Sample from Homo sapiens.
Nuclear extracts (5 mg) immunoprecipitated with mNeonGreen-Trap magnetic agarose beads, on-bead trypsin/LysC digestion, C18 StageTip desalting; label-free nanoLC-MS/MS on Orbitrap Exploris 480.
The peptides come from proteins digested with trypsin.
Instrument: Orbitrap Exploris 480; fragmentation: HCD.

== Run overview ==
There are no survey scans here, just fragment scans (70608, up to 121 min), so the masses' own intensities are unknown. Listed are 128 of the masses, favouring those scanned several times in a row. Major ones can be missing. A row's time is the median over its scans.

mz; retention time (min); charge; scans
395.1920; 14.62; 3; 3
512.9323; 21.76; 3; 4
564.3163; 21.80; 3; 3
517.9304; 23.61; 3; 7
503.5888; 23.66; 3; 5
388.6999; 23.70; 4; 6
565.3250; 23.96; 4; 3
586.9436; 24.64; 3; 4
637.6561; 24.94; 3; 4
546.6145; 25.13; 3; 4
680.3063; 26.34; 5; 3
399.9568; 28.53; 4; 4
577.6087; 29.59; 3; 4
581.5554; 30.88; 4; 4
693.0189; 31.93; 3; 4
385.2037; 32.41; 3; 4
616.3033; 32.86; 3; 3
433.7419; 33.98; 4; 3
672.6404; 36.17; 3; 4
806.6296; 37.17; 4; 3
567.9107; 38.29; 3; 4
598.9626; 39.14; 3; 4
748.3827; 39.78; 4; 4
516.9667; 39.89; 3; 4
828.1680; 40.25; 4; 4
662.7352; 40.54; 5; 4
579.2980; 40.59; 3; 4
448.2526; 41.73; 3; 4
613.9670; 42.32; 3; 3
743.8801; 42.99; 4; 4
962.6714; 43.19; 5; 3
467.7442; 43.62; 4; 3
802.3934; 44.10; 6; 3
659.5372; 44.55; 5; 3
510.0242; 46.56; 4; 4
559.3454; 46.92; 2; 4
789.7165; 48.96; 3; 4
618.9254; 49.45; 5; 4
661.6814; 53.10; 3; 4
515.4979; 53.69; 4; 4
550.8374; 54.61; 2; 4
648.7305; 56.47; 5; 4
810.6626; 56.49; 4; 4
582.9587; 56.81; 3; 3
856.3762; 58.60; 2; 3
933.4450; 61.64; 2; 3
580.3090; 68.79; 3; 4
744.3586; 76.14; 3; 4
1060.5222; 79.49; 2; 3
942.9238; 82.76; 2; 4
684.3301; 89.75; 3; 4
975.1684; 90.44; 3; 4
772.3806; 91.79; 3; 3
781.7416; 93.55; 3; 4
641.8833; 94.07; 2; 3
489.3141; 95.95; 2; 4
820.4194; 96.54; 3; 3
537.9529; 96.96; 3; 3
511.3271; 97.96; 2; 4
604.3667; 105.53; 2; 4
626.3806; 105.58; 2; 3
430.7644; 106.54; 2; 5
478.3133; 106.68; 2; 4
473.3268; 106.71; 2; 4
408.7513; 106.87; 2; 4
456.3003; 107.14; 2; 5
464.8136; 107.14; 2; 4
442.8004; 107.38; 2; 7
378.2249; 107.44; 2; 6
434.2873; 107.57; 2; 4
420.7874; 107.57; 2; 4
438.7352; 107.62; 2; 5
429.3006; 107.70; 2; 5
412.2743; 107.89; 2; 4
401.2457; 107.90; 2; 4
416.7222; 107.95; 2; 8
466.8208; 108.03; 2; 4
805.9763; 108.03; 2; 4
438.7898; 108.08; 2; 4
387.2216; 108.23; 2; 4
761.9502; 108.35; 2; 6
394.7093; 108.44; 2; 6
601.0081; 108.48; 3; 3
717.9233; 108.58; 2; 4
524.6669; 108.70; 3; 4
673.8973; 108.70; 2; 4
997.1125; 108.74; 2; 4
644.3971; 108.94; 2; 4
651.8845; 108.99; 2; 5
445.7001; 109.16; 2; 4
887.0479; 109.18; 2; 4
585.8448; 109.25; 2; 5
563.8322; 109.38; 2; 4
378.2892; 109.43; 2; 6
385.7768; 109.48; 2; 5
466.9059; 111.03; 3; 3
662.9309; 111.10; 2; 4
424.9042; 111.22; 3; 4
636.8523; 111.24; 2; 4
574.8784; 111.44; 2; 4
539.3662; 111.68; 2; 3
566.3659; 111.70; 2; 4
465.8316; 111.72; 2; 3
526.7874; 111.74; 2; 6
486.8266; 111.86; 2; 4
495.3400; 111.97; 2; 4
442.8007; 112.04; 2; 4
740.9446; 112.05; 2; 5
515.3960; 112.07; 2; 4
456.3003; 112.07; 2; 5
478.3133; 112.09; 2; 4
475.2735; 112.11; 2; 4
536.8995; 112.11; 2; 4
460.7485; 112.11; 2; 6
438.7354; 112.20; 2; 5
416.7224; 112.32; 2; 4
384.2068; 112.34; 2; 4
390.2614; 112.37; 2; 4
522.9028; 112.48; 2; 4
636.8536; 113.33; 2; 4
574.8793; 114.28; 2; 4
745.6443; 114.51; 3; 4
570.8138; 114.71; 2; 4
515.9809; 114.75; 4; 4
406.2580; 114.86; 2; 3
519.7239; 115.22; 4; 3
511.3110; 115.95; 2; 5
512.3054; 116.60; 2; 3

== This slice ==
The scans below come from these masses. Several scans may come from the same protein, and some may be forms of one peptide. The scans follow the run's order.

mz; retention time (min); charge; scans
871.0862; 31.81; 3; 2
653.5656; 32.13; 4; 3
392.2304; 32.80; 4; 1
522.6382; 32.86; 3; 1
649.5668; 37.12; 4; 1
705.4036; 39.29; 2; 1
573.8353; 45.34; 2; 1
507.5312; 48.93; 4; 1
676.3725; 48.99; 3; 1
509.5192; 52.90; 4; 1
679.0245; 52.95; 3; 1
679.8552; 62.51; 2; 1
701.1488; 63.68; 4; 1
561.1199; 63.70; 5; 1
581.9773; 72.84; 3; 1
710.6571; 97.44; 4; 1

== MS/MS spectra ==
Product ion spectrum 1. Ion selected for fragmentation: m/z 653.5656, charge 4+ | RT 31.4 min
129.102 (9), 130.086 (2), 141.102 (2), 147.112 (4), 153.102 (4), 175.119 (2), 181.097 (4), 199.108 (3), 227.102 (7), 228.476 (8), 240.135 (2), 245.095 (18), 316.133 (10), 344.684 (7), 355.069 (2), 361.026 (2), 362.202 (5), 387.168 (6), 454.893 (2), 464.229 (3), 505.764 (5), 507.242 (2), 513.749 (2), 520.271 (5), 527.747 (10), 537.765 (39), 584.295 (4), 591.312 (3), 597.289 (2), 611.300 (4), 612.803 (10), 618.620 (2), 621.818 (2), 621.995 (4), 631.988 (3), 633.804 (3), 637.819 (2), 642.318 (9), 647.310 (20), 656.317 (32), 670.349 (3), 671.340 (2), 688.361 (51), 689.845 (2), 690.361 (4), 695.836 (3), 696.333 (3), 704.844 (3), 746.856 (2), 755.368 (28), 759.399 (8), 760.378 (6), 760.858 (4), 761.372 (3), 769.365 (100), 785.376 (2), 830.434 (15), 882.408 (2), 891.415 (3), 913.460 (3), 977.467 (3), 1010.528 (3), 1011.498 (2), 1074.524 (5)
Call: RARGPEEEEIGSPEPM(+15.99)AAPASASQK
Certainty: confident
From: Kinesin-like protein KIF22 (KIF22, Q14807)
Fragment matches: 769.365: b14²⁺ | 688.361: y7 | 537.765: y11²⁺ | 656.317: b12²⁺ | 647.310: b12-H2O²⁺ | 245.095: internal PM(+15.99) | 830.434: y9 | 612.803: b11²⁺ | 527.747: b9²⁺ | 316.133: internal PM(+15.99)A | 129.102: y1-H2O | 759.399: y8 | 344.684: y7²⁺ | 227.102: internal PE | 387.168: internal PM(+15.99)AA | 520.271: y5 | 362.202: y3 | 1074.524: y11 | 505.764: y11-CH4SO²⁺ | 760.858: b14-NH3²⁺ | 584.295: b10²⁺ | 147.112: y1 | 891.415: b16²⁺ | 591.312: y6 | 696.333: b13-NH3²⁺ | 704.844: b13²⁺ | 977.467: y10 | 1010.528: y11-CH4SO | 199.108: internal PE-CO | 695.836: b13-H2O²⁺ | 670.349: y7-H2O | 240.135: internal AAP | 882.408: b16-H2O²⁺ | 130.086: y1-NH3 | 671.340: y7-NH3

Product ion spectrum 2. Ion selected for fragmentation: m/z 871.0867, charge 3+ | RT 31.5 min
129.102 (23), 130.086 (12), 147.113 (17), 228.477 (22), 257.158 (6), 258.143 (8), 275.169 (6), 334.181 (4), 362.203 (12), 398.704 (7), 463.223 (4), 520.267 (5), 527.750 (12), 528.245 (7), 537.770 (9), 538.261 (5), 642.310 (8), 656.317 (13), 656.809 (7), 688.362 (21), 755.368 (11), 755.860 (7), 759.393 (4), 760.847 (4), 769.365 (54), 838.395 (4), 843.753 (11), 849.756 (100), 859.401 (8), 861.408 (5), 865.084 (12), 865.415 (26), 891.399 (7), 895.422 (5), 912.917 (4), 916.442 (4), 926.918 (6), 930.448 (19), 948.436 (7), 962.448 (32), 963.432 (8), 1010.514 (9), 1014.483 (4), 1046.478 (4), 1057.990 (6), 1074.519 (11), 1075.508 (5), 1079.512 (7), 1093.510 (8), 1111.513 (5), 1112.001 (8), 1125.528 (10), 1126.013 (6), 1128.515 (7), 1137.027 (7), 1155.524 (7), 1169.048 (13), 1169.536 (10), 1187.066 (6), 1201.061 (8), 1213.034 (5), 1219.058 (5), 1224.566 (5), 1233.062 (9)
Same neutral mass as scan 1, in a different charge state and at about the same time. Recurring here: scan 1's b16²⁺, y1, y3, y5, y7, y8, y11 and y11²⁺.
Call: RARGPEEEEIGSPEPM(+15.99)AAPASASQK
Certainty: confident
From: Kinesin-like protein KIF22 (KIF22, Q14807)
Fragment matches: 769.365: b14²⁺ | 962.448: b18²⁺ | 865.415: prec-NH3³⁺ | 129.102: y1-H2O | 688.362: y7 | 147.113: y1 | 1169.048: b23²⁺ | 656.317: b12²⁺ | 865.084: prec-H2O³⁺ | 527.750: b9²⁺ | 130.086: y1-NH3 | 362.203: y3 | 1074.519: y11 | 1125.528: b22²⁺ | 1010.514: y11-CH4SO | 1233.062: b24²⁺ | 537.770: y11²⁺ | 642.310: y13-NH3²⁺ | 258.143: y2-NH3 | 891.399: b16²⁺ | 398.704: b7²⁺ | 926.918: b17²⁺ | 257.158: y2-H2O | 275.169: y2 | 1219.058: y24-H2O²⁺ | 1224.566: b24-NH3²⁺ | 520.267: y5 | 759.393: y8 | 463.223: b8²⁺ | 760.847: b14-NH3²⁺ | 334.181: b6²⁺ | 1046.478: b20²⁺

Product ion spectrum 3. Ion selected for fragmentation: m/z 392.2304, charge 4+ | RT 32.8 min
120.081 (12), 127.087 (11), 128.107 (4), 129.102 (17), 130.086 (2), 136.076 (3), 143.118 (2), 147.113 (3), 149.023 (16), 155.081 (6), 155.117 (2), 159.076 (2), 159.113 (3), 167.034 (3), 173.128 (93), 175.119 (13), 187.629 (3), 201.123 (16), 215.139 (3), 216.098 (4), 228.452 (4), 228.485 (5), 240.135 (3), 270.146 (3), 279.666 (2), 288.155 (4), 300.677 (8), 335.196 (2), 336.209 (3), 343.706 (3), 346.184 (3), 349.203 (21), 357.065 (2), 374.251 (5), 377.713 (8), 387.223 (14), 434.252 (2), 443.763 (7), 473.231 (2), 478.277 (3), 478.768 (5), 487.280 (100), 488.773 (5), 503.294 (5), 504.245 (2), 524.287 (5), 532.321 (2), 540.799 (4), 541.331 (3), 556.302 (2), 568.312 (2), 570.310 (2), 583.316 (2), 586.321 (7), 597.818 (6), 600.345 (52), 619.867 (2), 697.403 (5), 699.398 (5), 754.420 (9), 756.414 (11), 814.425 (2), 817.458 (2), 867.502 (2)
Call: LSQKELLGPPEAKR
Certainty: confident
From: Kinesin-like protein KIF22 (KIF22, Q14807)
Fragment matches: 173.128: a2 | 600.345: y5 | 349.203: y6²⁺ | 201.123: b2 | 175.119: y1 | 127.087: internal GP-CO | 754.420: y7 | 377.713: y7²⁺ | 300.677: y5²⁺ | 586.321: b5 | 155.081: internal GP | 697.403: y6 | 503.294: y4 | 374.251: y3 | 699.398: b6 | 216.098: internal SQ | 187.629: y3²⁺ | 867.502: y8 | 568.312: b5-H2O | 434.252: y8²⁺ | 583.316: y5-NH3

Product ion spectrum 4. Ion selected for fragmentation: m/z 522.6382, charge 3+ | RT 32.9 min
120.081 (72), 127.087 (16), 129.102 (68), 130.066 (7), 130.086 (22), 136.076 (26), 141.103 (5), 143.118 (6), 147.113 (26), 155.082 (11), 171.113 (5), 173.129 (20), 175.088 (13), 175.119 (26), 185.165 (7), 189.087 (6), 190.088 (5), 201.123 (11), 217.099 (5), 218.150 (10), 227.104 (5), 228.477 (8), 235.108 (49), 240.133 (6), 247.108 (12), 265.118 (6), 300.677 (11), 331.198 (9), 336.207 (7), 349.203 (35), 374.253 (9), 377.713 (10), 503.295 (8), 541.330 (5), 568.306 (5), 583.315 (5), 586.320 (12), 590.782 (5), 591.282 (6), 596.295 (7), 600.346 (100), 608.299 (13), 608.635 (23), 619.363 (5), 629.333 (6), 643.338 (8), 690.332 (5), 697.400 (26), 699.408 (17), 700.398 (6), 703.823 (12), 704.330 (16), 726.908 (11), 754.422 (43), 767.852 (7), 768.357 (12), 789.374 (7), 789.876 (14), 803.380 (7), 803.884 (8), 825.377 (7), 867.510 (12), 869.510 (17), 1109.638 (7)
The same neutral mass as scan 3, at another charge and at about the same time. The peaks in common include that scan's y4, y5, y5²⁺, y6, y6²⁺, y7, y7²⁺ and y8.
Call: LSQKELLGPPEAKR
Certainty: confident
From: Kinesin-like protein KIF22 (KIF22, Q14807)
Fragment matches: 600.346: y5 | 754.422: y7 | 349.203: y6²⁺ | 697.400: y6 | 175.119: y1 | 173.129: a2 | 869.510: b8 | 699.408: b6 | 127.087: internal GP-CO | 586.320: b5 | 867.510: y8 | 300.677: y5²⁺ | 726.908: y13²⁺ | 201.123: b2 | 155.082: internal GP | 377.713: y7²⁺ | 374.253: y3 | 503.295: y4 | 1109.638: y10 | 143.118: internal LG-CO | 583.315: y5-NH3 | 619.363: y11²⁺ | 568.306: b5-H2O | 227.104: internal PE | 171.113: internal LG

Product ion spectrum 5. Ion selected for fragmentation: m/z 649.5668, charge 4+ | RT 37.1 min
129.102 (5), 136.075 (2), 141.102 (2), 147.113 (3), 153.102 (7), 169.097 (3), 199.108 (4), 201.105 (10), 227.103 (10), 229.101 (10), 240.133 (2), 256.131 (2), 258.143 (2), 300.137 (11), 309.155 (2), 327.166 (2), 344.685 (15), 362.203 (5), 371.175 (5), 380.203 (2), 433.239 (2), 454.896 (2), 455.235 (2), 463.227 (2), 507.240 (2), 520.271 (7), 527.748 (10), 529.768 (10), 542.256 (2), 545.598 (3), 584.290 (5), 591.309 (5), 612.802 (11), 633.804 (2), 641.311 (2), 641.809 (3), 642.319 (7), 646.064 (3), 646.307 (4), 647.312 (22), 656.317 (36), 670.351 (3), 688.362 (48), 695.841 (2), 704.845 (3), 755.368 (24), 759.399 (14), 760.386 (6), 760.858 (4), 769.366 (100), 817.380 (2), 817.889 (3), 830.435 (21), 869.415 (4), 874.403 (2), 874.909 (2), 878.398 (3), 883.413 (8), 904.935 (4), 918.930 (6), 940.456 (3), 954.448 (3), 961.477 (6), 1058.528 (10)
Relative to scan 1, this peptide measures about 16.00 Da lighter. The peaks in common include scan 1's y1, y3, y5, y6, y7, y7²⁺, y8 and y9. Moved by the same mass, divided by the ion's charge: scan 1's b16²⁺ to 883.413, y10 to 961.477, y11 to 1058.528, y11²⁺ to 529.768.
Call: RARGPEEEEIGSPEPMAAPASASQK
Certainty: confident
From: Kinesin-like protein KIF22 (KIF22, Q14807)
Fragment matches: 769.366: b14²⁺ | 688.362: y7 | 656.317: b12²⁺ | 647.312: b12-H2O²⁺ | 830.435: y9 | 344.685: y7²⁺ | 759.399: y8 | 612.802: b11²⁺ | 300.137: internal PMA | 529.768: y11²⁺ | 227.103: internal PE | 201.105: internal PM-CO | 229.101: internal PM | 527.748: b9²⁺ | 1058.528: y11 | 883.413: b16²⁺ | 520.271: y5 | 961.477: y10 | 918.930: b17²⁺ | 591.309: y6 | 129.102: y1-H2O | 371.175: internal PMAA | 362.203: y3 | 584.290: b10²⁺ | 199.108: internal PE-CO | 760.858: b14-NH3²⁺ | 954.448: b18²⁺ | 169.097: internal AP | 817.889: b15²⁺ | 545.598: b15³⁺ | 704.845: b13²⁺ | 147.113: y1 | 670.351: y7-H2O | 633.804: y13-H2O²⁺ | 141.102: internal AP-CO | 463.227: b8²⁺ | 433.239: y4 | 327.166: internal APAS | 874.909: b16-H2O²⁺ M+1 | 695.841: b13-H2O²⁺ | 240.133: internal AAP | 542.256: internal PASASQ | 258.143: y2-NH3 | 380.203: y8²⁺ | 874.403: b16-H2O²⁺ | 309.155: b8³⁺ | 256.131: internal PAS

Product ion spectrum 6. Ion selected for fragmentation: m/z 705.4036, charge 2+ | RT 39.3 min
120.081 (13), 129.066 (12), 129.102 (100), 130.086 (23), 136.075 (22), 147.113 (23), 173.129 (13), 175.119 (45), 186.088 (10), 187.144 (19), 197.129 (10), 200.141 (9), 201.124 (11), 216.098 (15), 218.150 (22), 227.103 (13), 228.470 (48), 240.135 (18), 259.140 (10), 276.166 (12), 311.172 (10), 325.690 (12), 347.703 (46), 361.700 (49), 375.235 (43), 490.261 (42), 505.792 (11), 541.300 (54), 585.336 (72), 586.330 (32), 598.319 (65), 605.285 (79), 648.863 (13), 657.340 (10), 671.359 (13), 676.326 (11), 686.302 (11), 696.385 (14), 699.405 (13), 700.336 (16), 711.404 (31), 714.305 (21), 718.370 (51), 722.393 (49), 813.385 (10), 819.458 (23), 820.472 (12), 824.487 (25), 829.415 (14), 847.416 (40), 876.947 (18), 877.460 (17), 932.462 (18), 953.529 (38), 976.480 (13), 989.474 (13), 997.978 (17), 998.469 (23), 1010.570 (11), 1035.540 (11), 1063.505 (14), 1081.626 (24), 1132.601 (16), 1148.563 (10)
Compared with scan 3, this peptide measures about 156.10 Da lighter. Shared peaks include that scan's b2 and b6. Moved by the same mass: scan 3's y3 to 218.150 (y2 here), y6 to 541.300 (y5 here), y7 to 598.319 (y6 here), y8 to 711.404 (y7 here).
Call: LSQKELLGPPEAK
Certainty: confident
From: Kinesin-like protein KIF22 (KIF22, Q14807)
Fragment matches: 129.102: y1-H2O | 598.319: y6 | 541.300: y5 | 953.529: y9 | 711.404: y7 | 824.487: y8 | 1081.626: y10 | 147.113: y1 | 130.086: y1-NH3 | 218.150: y2 | 648.863: y12²⁺ | 699.405: b6 | 173.129: a2 | 201.124: b2 | 311.172: b3-H2O | 200.141: y2-H2O

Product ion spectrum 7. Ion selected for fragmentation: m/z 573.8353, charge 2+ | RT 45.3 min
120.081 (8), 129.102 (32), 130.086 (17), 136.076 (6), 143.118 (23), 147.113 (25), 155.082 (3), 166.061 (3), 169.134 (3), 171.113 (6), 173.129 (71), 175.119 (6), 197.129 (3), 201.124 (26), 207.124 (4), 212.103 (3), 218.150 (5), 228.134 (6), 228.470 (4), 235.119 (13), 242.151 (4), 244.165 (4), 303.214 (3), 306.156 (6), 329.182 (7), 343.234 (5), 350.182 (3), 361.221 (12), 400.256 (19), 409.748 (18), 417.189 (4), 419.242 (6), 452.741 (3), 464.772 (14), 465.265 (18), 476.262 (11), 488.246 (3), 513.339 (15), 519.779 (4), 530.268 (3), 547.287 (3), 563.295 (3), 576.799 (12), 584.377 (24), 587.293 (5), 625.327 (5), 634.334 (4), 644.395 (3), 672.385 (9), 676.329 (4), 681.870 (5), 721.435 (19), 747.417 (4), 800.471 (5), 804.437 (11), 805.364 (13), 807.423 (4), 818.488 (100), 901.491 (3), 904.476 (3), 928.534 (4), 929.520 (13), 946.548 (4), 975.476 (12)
Call: SLQPHALGPVK
Certainty: confident
From: Kinesin-like protein KIF22 (KIF22, Q14807)
Fragment matches: 818.488: y8 | 173.129: a2 | 129.102: y1-H2O | 201.124: b2 | 147.113: y1 | 584.377: y6 | 143.118: internal LG-CO | 400.256: y4 | 721.435: y7 | 409.748: y8²⁺ | 465.265: y9-NH3²⁺ | 130.086: y1-NH3 | 513.339: y5 | 235.119: internal PH | 929.520: y9-NH3 | 361.221: y7²⁺ | 804.437: b8 | 476.262: internal LQPH | 329.182: b3 | 171.113: internal LG | 306.156: internal PHA | 419.242: internal PHAL | 343.234: y3 | 634.334: b6 | 946.548: y9 | 242.151: internal LQ | 207.124: internal PH-CO | 747.417: b7 | 563.295: b5 | 901.491: b9 | 169.134: internal PV-CO | 197.129: internal PV | 155.082: internal GP

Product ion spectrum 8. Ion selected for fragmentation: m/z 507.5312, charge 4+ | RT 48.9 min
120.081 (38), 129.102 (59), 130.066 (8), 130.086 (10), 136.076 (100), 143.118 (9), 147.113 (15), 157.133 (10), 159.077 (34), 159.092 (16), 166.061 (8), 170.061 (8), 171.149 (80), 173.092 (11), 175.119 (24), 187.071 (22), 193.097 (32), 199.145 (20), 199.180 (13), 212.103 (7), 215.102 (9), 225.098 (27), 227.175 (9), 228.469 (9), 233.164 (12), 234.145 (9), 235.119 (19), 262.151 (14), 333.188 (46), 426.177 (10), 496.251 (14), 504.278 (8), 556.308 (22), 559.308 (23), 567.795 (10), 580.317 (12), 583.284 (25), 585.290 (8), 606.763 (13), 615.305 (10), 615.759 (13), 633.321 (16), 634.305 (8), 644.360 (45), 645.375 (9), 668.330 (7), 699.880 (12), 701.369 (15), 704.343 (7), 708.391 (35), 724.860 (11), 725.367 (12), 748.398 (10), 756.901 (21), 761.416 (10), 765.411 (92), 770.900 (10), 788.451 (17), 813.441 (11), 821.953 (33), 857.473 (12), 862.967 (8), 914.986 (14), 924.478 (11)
Call: VVDALNQGLPRVPYRDSK
Certainty: confident
From: Kinesin-like protein KIF22 (KIF22, Q14807)
Fragment matches: 136.076: Imm-Y | 765.411: y13²⁺ | 171.149: a2 | 129.102: y1-H2O | 644.360: y11²⁺ | 708.391: y12²⁺ | 159.077: internal DA-CO | 821.953: y14²⁺ | 559.308: y9²⁺ | 187.071: internal DA | 756.901: y13-NH3²⁺ | 199.145: b2 | 147.113: y1 | 914.986: y16²⁺ | 857.473: y15²⁺ | 699.880: y12-NH3²⁺ | 813.441: y14-NH3²⁺ | 130.086: y1-NH3 | 215.102: internal VD | 234.145: y2 | 668.330: y5

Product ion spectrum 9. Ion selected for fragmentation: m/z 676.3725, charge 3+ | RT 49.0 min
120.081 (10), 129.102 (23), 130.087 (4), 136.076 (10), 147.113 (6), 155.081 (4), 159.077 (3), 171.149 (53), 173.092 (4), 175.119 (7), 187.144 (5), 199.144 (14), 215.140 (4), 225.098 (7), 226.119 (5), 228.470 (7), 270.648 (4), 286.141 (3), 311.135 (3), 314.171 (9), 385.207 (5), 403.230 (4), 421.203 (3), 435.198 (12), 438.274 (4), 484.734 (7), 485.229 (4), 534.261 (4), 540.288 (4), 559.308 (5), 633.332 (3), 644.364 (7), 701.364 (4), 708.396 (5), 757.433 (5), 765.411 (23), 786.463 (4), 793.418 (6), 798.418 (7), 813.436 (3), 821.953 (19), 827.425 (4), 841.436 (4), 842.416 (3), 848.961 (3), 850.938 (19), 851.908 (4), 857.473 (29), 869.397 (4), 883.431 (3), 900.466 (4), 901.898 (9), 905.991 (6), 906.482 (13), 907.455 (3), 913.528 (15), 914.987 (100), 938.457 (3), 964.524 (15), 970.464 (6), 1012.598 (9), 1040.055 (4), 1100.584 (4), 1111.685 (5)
The same neutral mass as scan 8, at another charge and at about the same time. Shared peaks include scan 8's y1, y9²⁺, y11²⁺, y12²⁺, y13²⁺, y14²⁺, y15²⁺ and y16²⁺.
Call: VVDALNQGLPRVPYRDSK
Certainty: confident
From: Kinesin-like protein KIF22 (KIF22, Q14807)
Fragment matches: 914.987: y16²⁺ | 171.149: a2 | 857.473: y15²⁺ | 765.411: y13²⁺ | 129.102: y1-H2O | 821.953: y14²⁺ | 964.524: y17²⁺ | 199.144: b2 | 906.482: y16-NH3²⁺ | 435.198: internal YRD | 136.076: Imm-Y | 314.171: b3 | 644.364: y11²⁺ | 147.113: y1 | 905.991: y16-H2O²⁺ | 708.396: y12²⁺ | 385.207: b4 | 559.308: y9²⁺ | 130.087: y1-NH3 | 1100.584: y9-NH3 | 813.436: y14-NH3²⁺ | 848.961: y15-NH3²⁺ | 286.141: internal VDA
Another precursor seems to contribute: KMQQENM(+15.99)KPQEQLTLEPYERDHAVVVGVYRPPPK/6 at m/z 676.01, with 438.274: y4 | 757.433: y6 | 913.528: y8 | 1012.598: y9

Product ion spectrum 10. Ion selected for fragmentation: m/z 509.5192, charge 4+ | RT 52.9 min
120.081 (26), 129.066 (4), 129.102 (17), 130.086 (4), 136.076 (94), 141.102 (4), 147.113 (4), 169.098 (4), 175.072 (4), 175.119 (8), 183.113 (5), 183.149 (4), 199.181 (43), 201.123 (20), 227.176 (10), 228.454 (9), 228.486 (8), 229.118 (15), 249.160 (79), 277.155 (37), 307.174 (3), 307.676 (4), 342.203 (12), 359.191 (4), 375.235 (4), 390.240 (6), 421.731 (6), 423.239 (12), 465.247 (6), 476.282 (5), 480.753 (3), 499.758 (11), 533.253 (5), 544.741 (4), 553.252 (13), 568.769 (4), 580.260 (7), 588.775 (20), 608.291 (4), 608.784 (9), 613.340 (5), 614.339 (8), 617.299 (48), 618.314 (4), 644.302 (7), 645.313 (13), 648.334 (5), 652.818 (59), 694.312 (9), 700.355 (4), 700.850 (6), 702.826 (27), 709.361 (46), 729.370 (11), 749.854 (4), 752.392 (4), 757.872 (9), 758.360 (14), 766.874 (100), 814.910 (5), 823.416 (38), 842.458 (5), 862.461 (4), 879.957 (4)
Call: LYLIDLAGSEDNRRTGNK
Certainty: confident
From: Kinesin-like protein KIF22 (KIF22, Q14807)
Fragment matches: 766.874: y14²⁺ | 136.076: Imm-Y | 249.160: a2 | 652.818: y12²⁺ | 617.299: y11²⁺ | 709.361: y13²⁺ | 199.181: internal LI-CO | 823.416: y15²⁺ | 277.155: b2 | 201.123: internal ID-CO | 129.102: y1-H2O | 229.118: internal ID | 758.360: y14-NH3²⁺ | 423.239: y7²⁺ | 342.203: internal LID | 227.176: internal LI | 757.872: y14-H2O²⁺ | 608.784: y11-NH3²⁺ | 644.302: y12-NH3²⁺ | 390.240: b3 | 700.850: y13-NH3²⁺ | 814.910: y15-NH3²⁺ | 879.957: y16²⁺ | 129.066: internal AG | 147.113: y1 | 608.291: y11-H2O²⁺ | 700.355: y13-H2O²⁺ | 130.086: y1-NH3 | 480.753: y8²⁺

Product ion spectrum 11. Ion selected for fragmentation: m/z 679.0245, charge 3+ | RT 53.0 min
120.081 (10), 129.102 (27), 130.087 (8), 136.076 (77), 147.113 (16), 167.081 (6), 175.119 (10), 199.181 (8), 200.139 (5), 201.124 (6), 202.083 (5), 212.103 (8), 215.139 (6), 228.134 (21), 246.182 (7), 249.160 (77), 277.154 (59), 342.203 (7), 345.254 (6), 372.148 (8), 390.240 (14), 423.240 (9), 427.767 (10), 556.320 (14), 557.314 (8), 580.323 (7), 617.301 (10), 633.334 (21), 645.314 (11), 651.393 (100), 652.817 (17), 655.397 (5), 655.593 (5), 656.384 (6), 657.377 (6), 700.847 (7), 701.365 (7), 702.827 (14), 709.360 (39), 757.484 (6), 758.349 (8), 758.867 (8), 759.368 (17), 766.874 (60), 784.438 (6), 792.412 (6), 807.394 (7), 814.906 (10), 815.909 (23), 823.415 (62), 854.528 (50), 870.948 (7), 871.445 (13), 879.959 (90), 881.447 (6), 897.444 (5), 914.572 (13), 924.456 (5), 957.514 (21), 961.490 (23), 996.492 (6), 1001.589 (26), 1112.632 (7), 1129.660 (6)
Same neutral mass as scan 10, at another charge and at about the same time. The peaks in common include scan 10's y1, y7²⁺, y11²⁺, y12²⁺, y13²⁺, y14²⁺, y15²⁺ and y16²⁺.
Call: LYLIDLAGSEDNRRTGNK
Certainty: confident
From: Kinesin-like protein KIF22 (KIF22, Q14807)
Fragment matches: 879.959: y16²⁺ | 249.160: a2 | 136.076: Imm-Y | 823.415: y15²⁺ | 766.874: y14²⁺ | 277.154: b2 | 709.360: y13²⁺ | 129.102: y1-H2O | 961.490: y17²⁺ | 652.817: y12²⁺ | 147.113: y1 | 390.240: b3 | 871.445: y16-NH3²⁺ | 617.301: y11²⁺ | 814.906: y15-NH3²⁺ | 423.240: y7²⁺ | 557.314: y5-H2O | 130.087: y1-NH3 | 700.847: y13-NH3²⁺ | 342.203: internal LID | 870.948: y16-H2O²⁺

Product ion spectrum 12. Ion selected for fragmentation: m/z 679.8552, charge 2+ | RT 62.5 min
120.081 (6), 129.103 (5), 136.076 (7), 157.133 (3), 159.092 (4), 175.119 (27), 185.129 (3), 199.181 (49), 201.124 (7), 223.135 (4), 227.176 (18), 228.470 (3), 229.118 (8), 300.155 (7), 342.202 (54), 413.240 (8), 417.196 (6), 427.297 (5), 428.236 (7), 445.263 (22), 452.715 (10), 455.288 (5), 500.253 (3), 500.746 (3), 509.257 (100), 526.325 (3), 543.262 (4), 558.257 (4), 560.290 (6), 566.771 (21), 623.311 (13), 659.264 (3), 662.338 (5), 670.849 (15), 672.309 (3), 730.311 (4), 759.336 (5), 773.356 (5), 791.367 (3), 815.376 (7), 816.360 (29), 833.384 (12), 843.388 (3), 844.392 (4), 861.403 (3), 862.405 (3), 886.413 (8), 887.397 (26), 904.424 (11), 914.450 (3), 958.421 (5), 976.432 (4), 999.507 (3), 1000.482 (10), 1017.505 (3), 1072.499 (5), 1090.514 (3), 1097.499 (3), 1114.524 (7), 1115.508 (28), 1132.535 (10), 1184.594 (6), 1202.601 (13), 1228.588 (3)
Call: LIDLAGSEDNRR
Certainty: confident
From: Kinesin-like protein KIF22 (KIF22, Q14807)
Fragment matches: 509.257: y9²⁺ | 342.202: b3 | 199.181: a2 | 816.360: y7-NH3 | 1115.508: y10-NH3 | 175.119: y1 | 887.397: y8-NH3 | 445.263: y3 | 566.771: y10²⁺ | 227.176: b2 | 670.849: prec-H2O²⁺ | 623.311: y11²⁺ | 833.384: y7 | 904.424: y8 | 1132.535: y10 | 452.715: y8²⁺ | 1000.482: y9-NH3 | 886.413: y8-H2O | 229.118: internal ID | 413.240: internal IDLA | 815.376: y7-H2O | 1114.524: y10-H2O | 201.124: internal ID-CO | 300.155: internal DLA | 428.236: y3-NH3 | 417.196: y7²⁺ | 1184.594: b11 | 560.290: y4 | 455.288: b4 | 759.336: y6-NH3 | 558.257: y10-NH3²⁺ | 543.262: y4-NH3 | 1017.505: y9 | 914.450: b9 | 500.253: y9-H2O²⁺ | 1228.588: y11-NH3 | 526.325: b5 | 500.746: y9-NH3²⁺ | 157.133: internal LA-CO | 672.309: y5-NH3 | 185.129: internal LA

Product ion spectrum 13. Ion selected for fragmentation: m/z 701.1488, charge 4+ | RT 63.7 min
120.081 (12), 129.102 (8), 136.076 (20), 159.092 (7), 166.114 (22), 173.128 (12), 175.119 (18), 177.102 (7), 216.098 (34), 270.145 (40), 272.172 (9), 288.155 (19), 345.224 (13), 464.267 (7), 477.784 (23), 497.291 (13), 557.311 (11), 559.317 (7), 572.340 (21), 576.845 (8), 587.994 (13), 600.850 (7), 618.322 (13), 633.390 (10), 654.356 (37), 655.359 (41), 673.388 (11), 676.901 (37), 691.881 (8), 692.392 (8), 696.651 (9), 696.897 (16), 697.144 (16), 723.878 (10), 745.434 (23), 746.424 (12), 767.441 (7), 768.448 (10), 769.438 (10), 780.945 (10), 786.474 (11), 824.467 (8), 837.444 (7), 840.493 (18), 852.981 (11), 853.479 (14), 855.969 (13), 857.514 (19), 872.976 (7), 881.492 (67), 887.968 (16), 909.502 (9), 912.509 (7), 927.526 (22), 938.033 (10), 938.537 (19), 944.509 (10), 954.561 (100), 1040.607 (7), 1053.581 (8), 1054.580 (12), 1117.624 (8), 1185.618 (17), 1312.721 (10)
Call: LTRLLQDSLGGSAHSILIANIAPERR
Certainty: confident
From: Kinesin-like protein KIF22 (KIF22, Q14807)
Fragment matches: 881.492: y17²⁺ | 676.901: y12²⁺ | 216.098: internal GSA | 745.434: y13²⁺ | 927.526: b8 | 166.114: y2²⁺ | 938.537: b18²⁺ | 175.119: y1 | 840.493: b7 | 696.897: prec-NH3⁴⁺ | 697.144: prec-NH3⁴⁺ M+1 | 853.479: y16²⁺ M+1 | 587.994: y17³⁺ | 497.291: y13³⁺ | 557.311: y4 | 852.981: y16²⁺ | 633.390: y11²⁺ | 938.033: y18²⁺ | 780.945: y14²⁺ | 1312.721: b13 | 696.651: prec-H2O⁴⁺ | 576.845: y10²⁺ | 824.467: y15²⁺ | 1040.607: b9 | 464.267: b8²⁺

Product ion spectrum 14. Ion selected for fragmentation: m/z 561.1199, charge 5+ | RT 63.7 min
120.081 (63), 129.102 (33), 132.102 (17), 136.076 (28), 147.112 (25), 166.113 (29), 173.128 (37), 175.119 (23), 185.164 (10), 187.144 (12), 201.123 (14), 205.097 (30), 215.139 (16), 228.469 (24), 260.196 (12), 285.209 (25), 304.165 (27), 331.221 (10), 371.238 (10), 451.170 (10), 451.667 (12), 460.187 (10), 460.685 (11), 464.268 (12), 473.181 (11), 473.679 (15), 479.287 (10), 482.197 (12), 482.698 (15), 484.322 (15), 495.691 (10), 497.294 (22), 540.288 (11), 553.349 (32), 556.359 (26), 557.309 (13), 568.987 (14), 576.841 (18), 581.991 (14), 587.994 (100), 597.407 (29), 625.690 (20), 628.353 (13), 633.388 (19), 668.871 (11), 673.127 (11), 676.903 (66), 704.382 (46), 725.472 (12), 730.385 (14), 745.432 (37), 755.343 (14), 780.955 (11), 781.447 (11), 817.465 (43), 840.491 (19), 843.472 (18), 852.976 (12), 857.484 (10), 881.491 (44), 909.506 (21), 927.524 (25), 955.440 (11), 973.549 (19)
Same neutral mass as scan 13, at another charge and at about the same time. The peaks in common include that scan's y11²⁺, y12²⁺, y13²⁺, y13³⁺, y14²⁺, y16²⁺, y17²⁺ and y17³⁺.
Call: LTRLLQDSLGGSAHSILIANIAPERR
Certainty: confident
From: Kinesin-like protein KIF22 (KIF22, Q14807)
Fragment matches: 587.994: y17³⁺ | 676.903: y12²⁺ | 881.491: y17²⁺ | 173.128: internal SL-CO | 745.432: y13²⁺ | 166.113: y2²⁺ | 597.407: b5 | 927.524: b8 | 175.119: y1 | 497.294: y13³⁺ | 909.506: b8-H2O | 625.690: y18³⁺ | 840.491: b7 | 633.388: y11²⁺ | 576.841: y10²⁺ | 215.139: b2 | 484.322: b4 | 568.987: y16³⁺ | 201.123: internal SL | 628.353: y5 | 557.309: y4 | 187.144: a2 | 464.268: b8²⁺ | 852.976: y16²⁺ | 725.472: b6 | 781.447: b23³⁺ | 780.955: y14²⁺ | 540.288: y4-NH3 | 371.238: b3 | 331.221: y2

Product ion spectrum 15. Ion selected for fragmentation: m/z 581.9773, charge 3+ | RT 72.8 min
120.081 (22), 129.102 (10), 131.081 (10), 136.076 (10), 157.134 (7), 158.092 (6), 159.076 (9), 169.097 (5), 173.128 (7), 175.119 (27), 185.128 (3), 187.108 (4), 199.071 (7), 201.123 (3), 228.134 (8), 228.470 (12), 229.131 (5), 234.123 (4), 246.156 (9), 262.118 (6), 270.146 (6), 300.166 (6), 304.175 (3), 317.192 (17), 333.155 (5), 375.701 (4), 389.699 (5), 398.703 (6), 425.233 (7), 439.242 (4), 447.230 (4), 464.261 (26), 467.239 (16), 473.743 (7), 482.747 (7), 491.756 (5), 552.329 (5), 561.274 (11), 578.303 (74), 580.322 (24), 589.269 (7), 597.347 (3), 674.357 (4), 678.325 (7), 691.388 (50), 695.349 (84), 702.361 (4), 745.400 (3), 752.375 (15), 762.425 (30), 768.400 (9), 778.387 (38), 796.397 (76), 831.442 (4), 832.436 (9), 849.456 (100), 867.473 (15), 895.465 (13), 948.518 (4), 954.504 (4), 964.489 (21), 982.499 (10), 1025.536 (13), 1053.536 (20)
Call: RFYLDTVSALNFAAR
Certainty: confident
From: Kinesin-like protein KIF22 (KIF22, Q14807)
Fragment matches: 849.456: y8 | 695.349: b5 | 796.397: b6 | 578.303: y5 | 691.388: y6 | 778.387: b6-H2O | 762.425: y7 | 175.119: y1 | 464.261: y4 | 580.322: b4 | 120.081: Imm-F | 964.489: b8-H2O | 1053.536: b9 | 317.192: y3 | 467.239: b3 | 867.473: a7 | 895.465: b7 | 1025.536: a9 | 561.274: y5-NH3 | 136.076: Imm-Y | 982.499: b8 | 131.081: internal SA-CO | 159.076: internal SA | 768.400: a6 | 246.156: y2 | 832.436: y8-NH3 | 228.134: internal LN | 173.128: internal TV-CO | 482.747: b8-H2O²⁺ | 425.233: y8²⁺ | 157.134: internal AL-CO | 678.325: b5-NH3 | 262.118: internal NF | 300.166: y3-NH3 | 158.092: y1-NH3 | 398.703: b6²⁺ | 169.097: internal VS-H2O | 389.699: b6-H2O²⁺ | 491.756: b8²⁺ | 552.329: a4 | 229.131: y2-NH3 | 333.155: internal NFA | 948.518: y9 | 954.504: a8 | 831.442: y8-H2O | 447.230: y4-NH3 | 439.242: a3 | 187.108: internal VS | 234.123: b3²⁺ | 674.357: y6-NH3 | 745.400: y7-NH3 | 185.128: internal AL | 201.123: internal TV | 304.175: b2

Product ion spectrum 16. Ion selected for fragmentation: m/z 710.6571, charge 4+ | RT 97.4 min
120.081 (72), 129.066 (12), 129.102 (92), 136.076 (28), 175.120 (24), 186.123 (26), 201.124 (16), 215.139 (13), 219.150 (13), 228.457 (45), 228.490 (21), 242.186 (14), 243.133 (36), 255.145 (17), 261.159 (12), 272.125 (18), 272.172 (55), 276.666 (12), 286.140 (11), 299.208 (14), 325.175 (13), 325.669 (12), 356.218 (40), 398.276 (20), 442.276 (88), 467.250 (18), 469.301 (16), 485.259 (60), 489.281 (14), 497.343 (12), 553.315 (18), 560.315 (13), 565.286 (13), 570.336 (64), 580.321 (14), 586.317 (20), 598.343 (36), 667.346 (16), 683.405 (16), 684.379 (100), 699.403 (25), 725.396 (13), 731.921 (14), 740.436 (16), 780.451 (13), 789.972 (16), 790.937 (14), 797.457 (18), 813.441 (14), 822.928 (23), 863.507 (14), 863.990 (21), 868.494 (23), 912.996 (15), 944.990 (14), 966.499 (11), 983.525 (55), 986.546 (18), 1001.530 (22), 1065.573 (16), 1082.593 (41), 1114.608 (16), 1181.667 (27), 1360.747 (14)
Call: LKESGAINTSLFVLGKVVDALNQGLPR
Certainty: confident
From: Kinesin-like protein KIF22 (KIF22, Q14807)
Fragment matches: 684.379: y6 | 442.276: y4 | 120.081: Imm-F | 570.336: y5 | 272.172: y2 | 983.525: y9 | 1082.593: y10 | 1181.667: y11 | 186.123: internal GK | 699.403: b7 | 175.120: y1 | 868.494: y8 | 1001.530: b10 | 398.276: internal VLGK | 586.317: b6 | 797.457: y7 | 553.315: y5-NH3 | 255.145: y2-NH3 | 201.124: internal SL | 1114.608: b11 | 740.436: y14²⁺ | 789.972: y15²⁺ | 667.346: y6-NH3 | 1065.573: y10-NH3 | 863.507: y16²⁺ | 299.208: internal LGK | 813.441: b8 | 242.186: b2 | 731.921: y14-NH3²⁺ | 1360.747: b13 | 261.159: internal LF | 129.066: internal GA | 966.499: y9-NH3 | 286.140: internal VDA

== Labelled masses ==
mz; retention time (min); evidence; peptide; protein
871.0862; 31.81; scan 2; RARGPEEEEIGSPEPM(+15.99)AAPASASQK; KIF22
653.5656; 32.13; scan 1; RARGPEEEEIGSPEPM(+15.99)AAPASASQK; KIF22
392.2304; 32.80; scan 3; LSQKELLGPPEAKR; KIF22
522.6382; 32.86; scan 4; LSQKELLGPPEAKR; KIF22
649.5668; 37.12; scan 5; RARGPEEEEIGSPEPMAAPASASQK; KIF22
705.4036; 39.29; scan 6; LSQKELLGPPEAK; KIF22
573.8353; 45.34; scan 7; SLQPHALGPVK; KIF22
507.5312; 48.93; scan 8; VVDALNQGLPRVPYRDSK; KIF22
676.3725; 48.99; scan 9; VVDALNQGLPRVPYRDSK; KIF22
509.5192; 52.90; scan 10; LYLIDLAGSEDNRRTGNK; KIF22
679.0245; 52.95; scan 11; LYLIDLAGSEDNRRTGNK; KIF22
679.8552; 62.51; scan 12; LIDLAGSEDNRR; KIF22
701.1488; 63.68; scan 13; LTRLLQDSLGGSAHSILIANIAPERR; KIF22
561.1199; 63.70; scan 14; LTRLLQDSLGGSAHSILIANIAPERR; KIF22
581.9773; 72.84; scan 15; RFYLDTVSALNFAAR; KIF22
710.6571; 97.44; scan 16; LKESGAINTSLFVLGKVVDALNQGLPR; KIF22

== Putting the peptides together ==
- Scans 1, 2, 3, 4, 5, 6, 7, 8, 9, 10, 11, 12, 13, 14, 15 and 16: 10 peptides of Kinesin-like protein KIF22 (KIF22, Q14807). These scans cover residues 270-287, 291-364 and 377-425 of its 665 residues.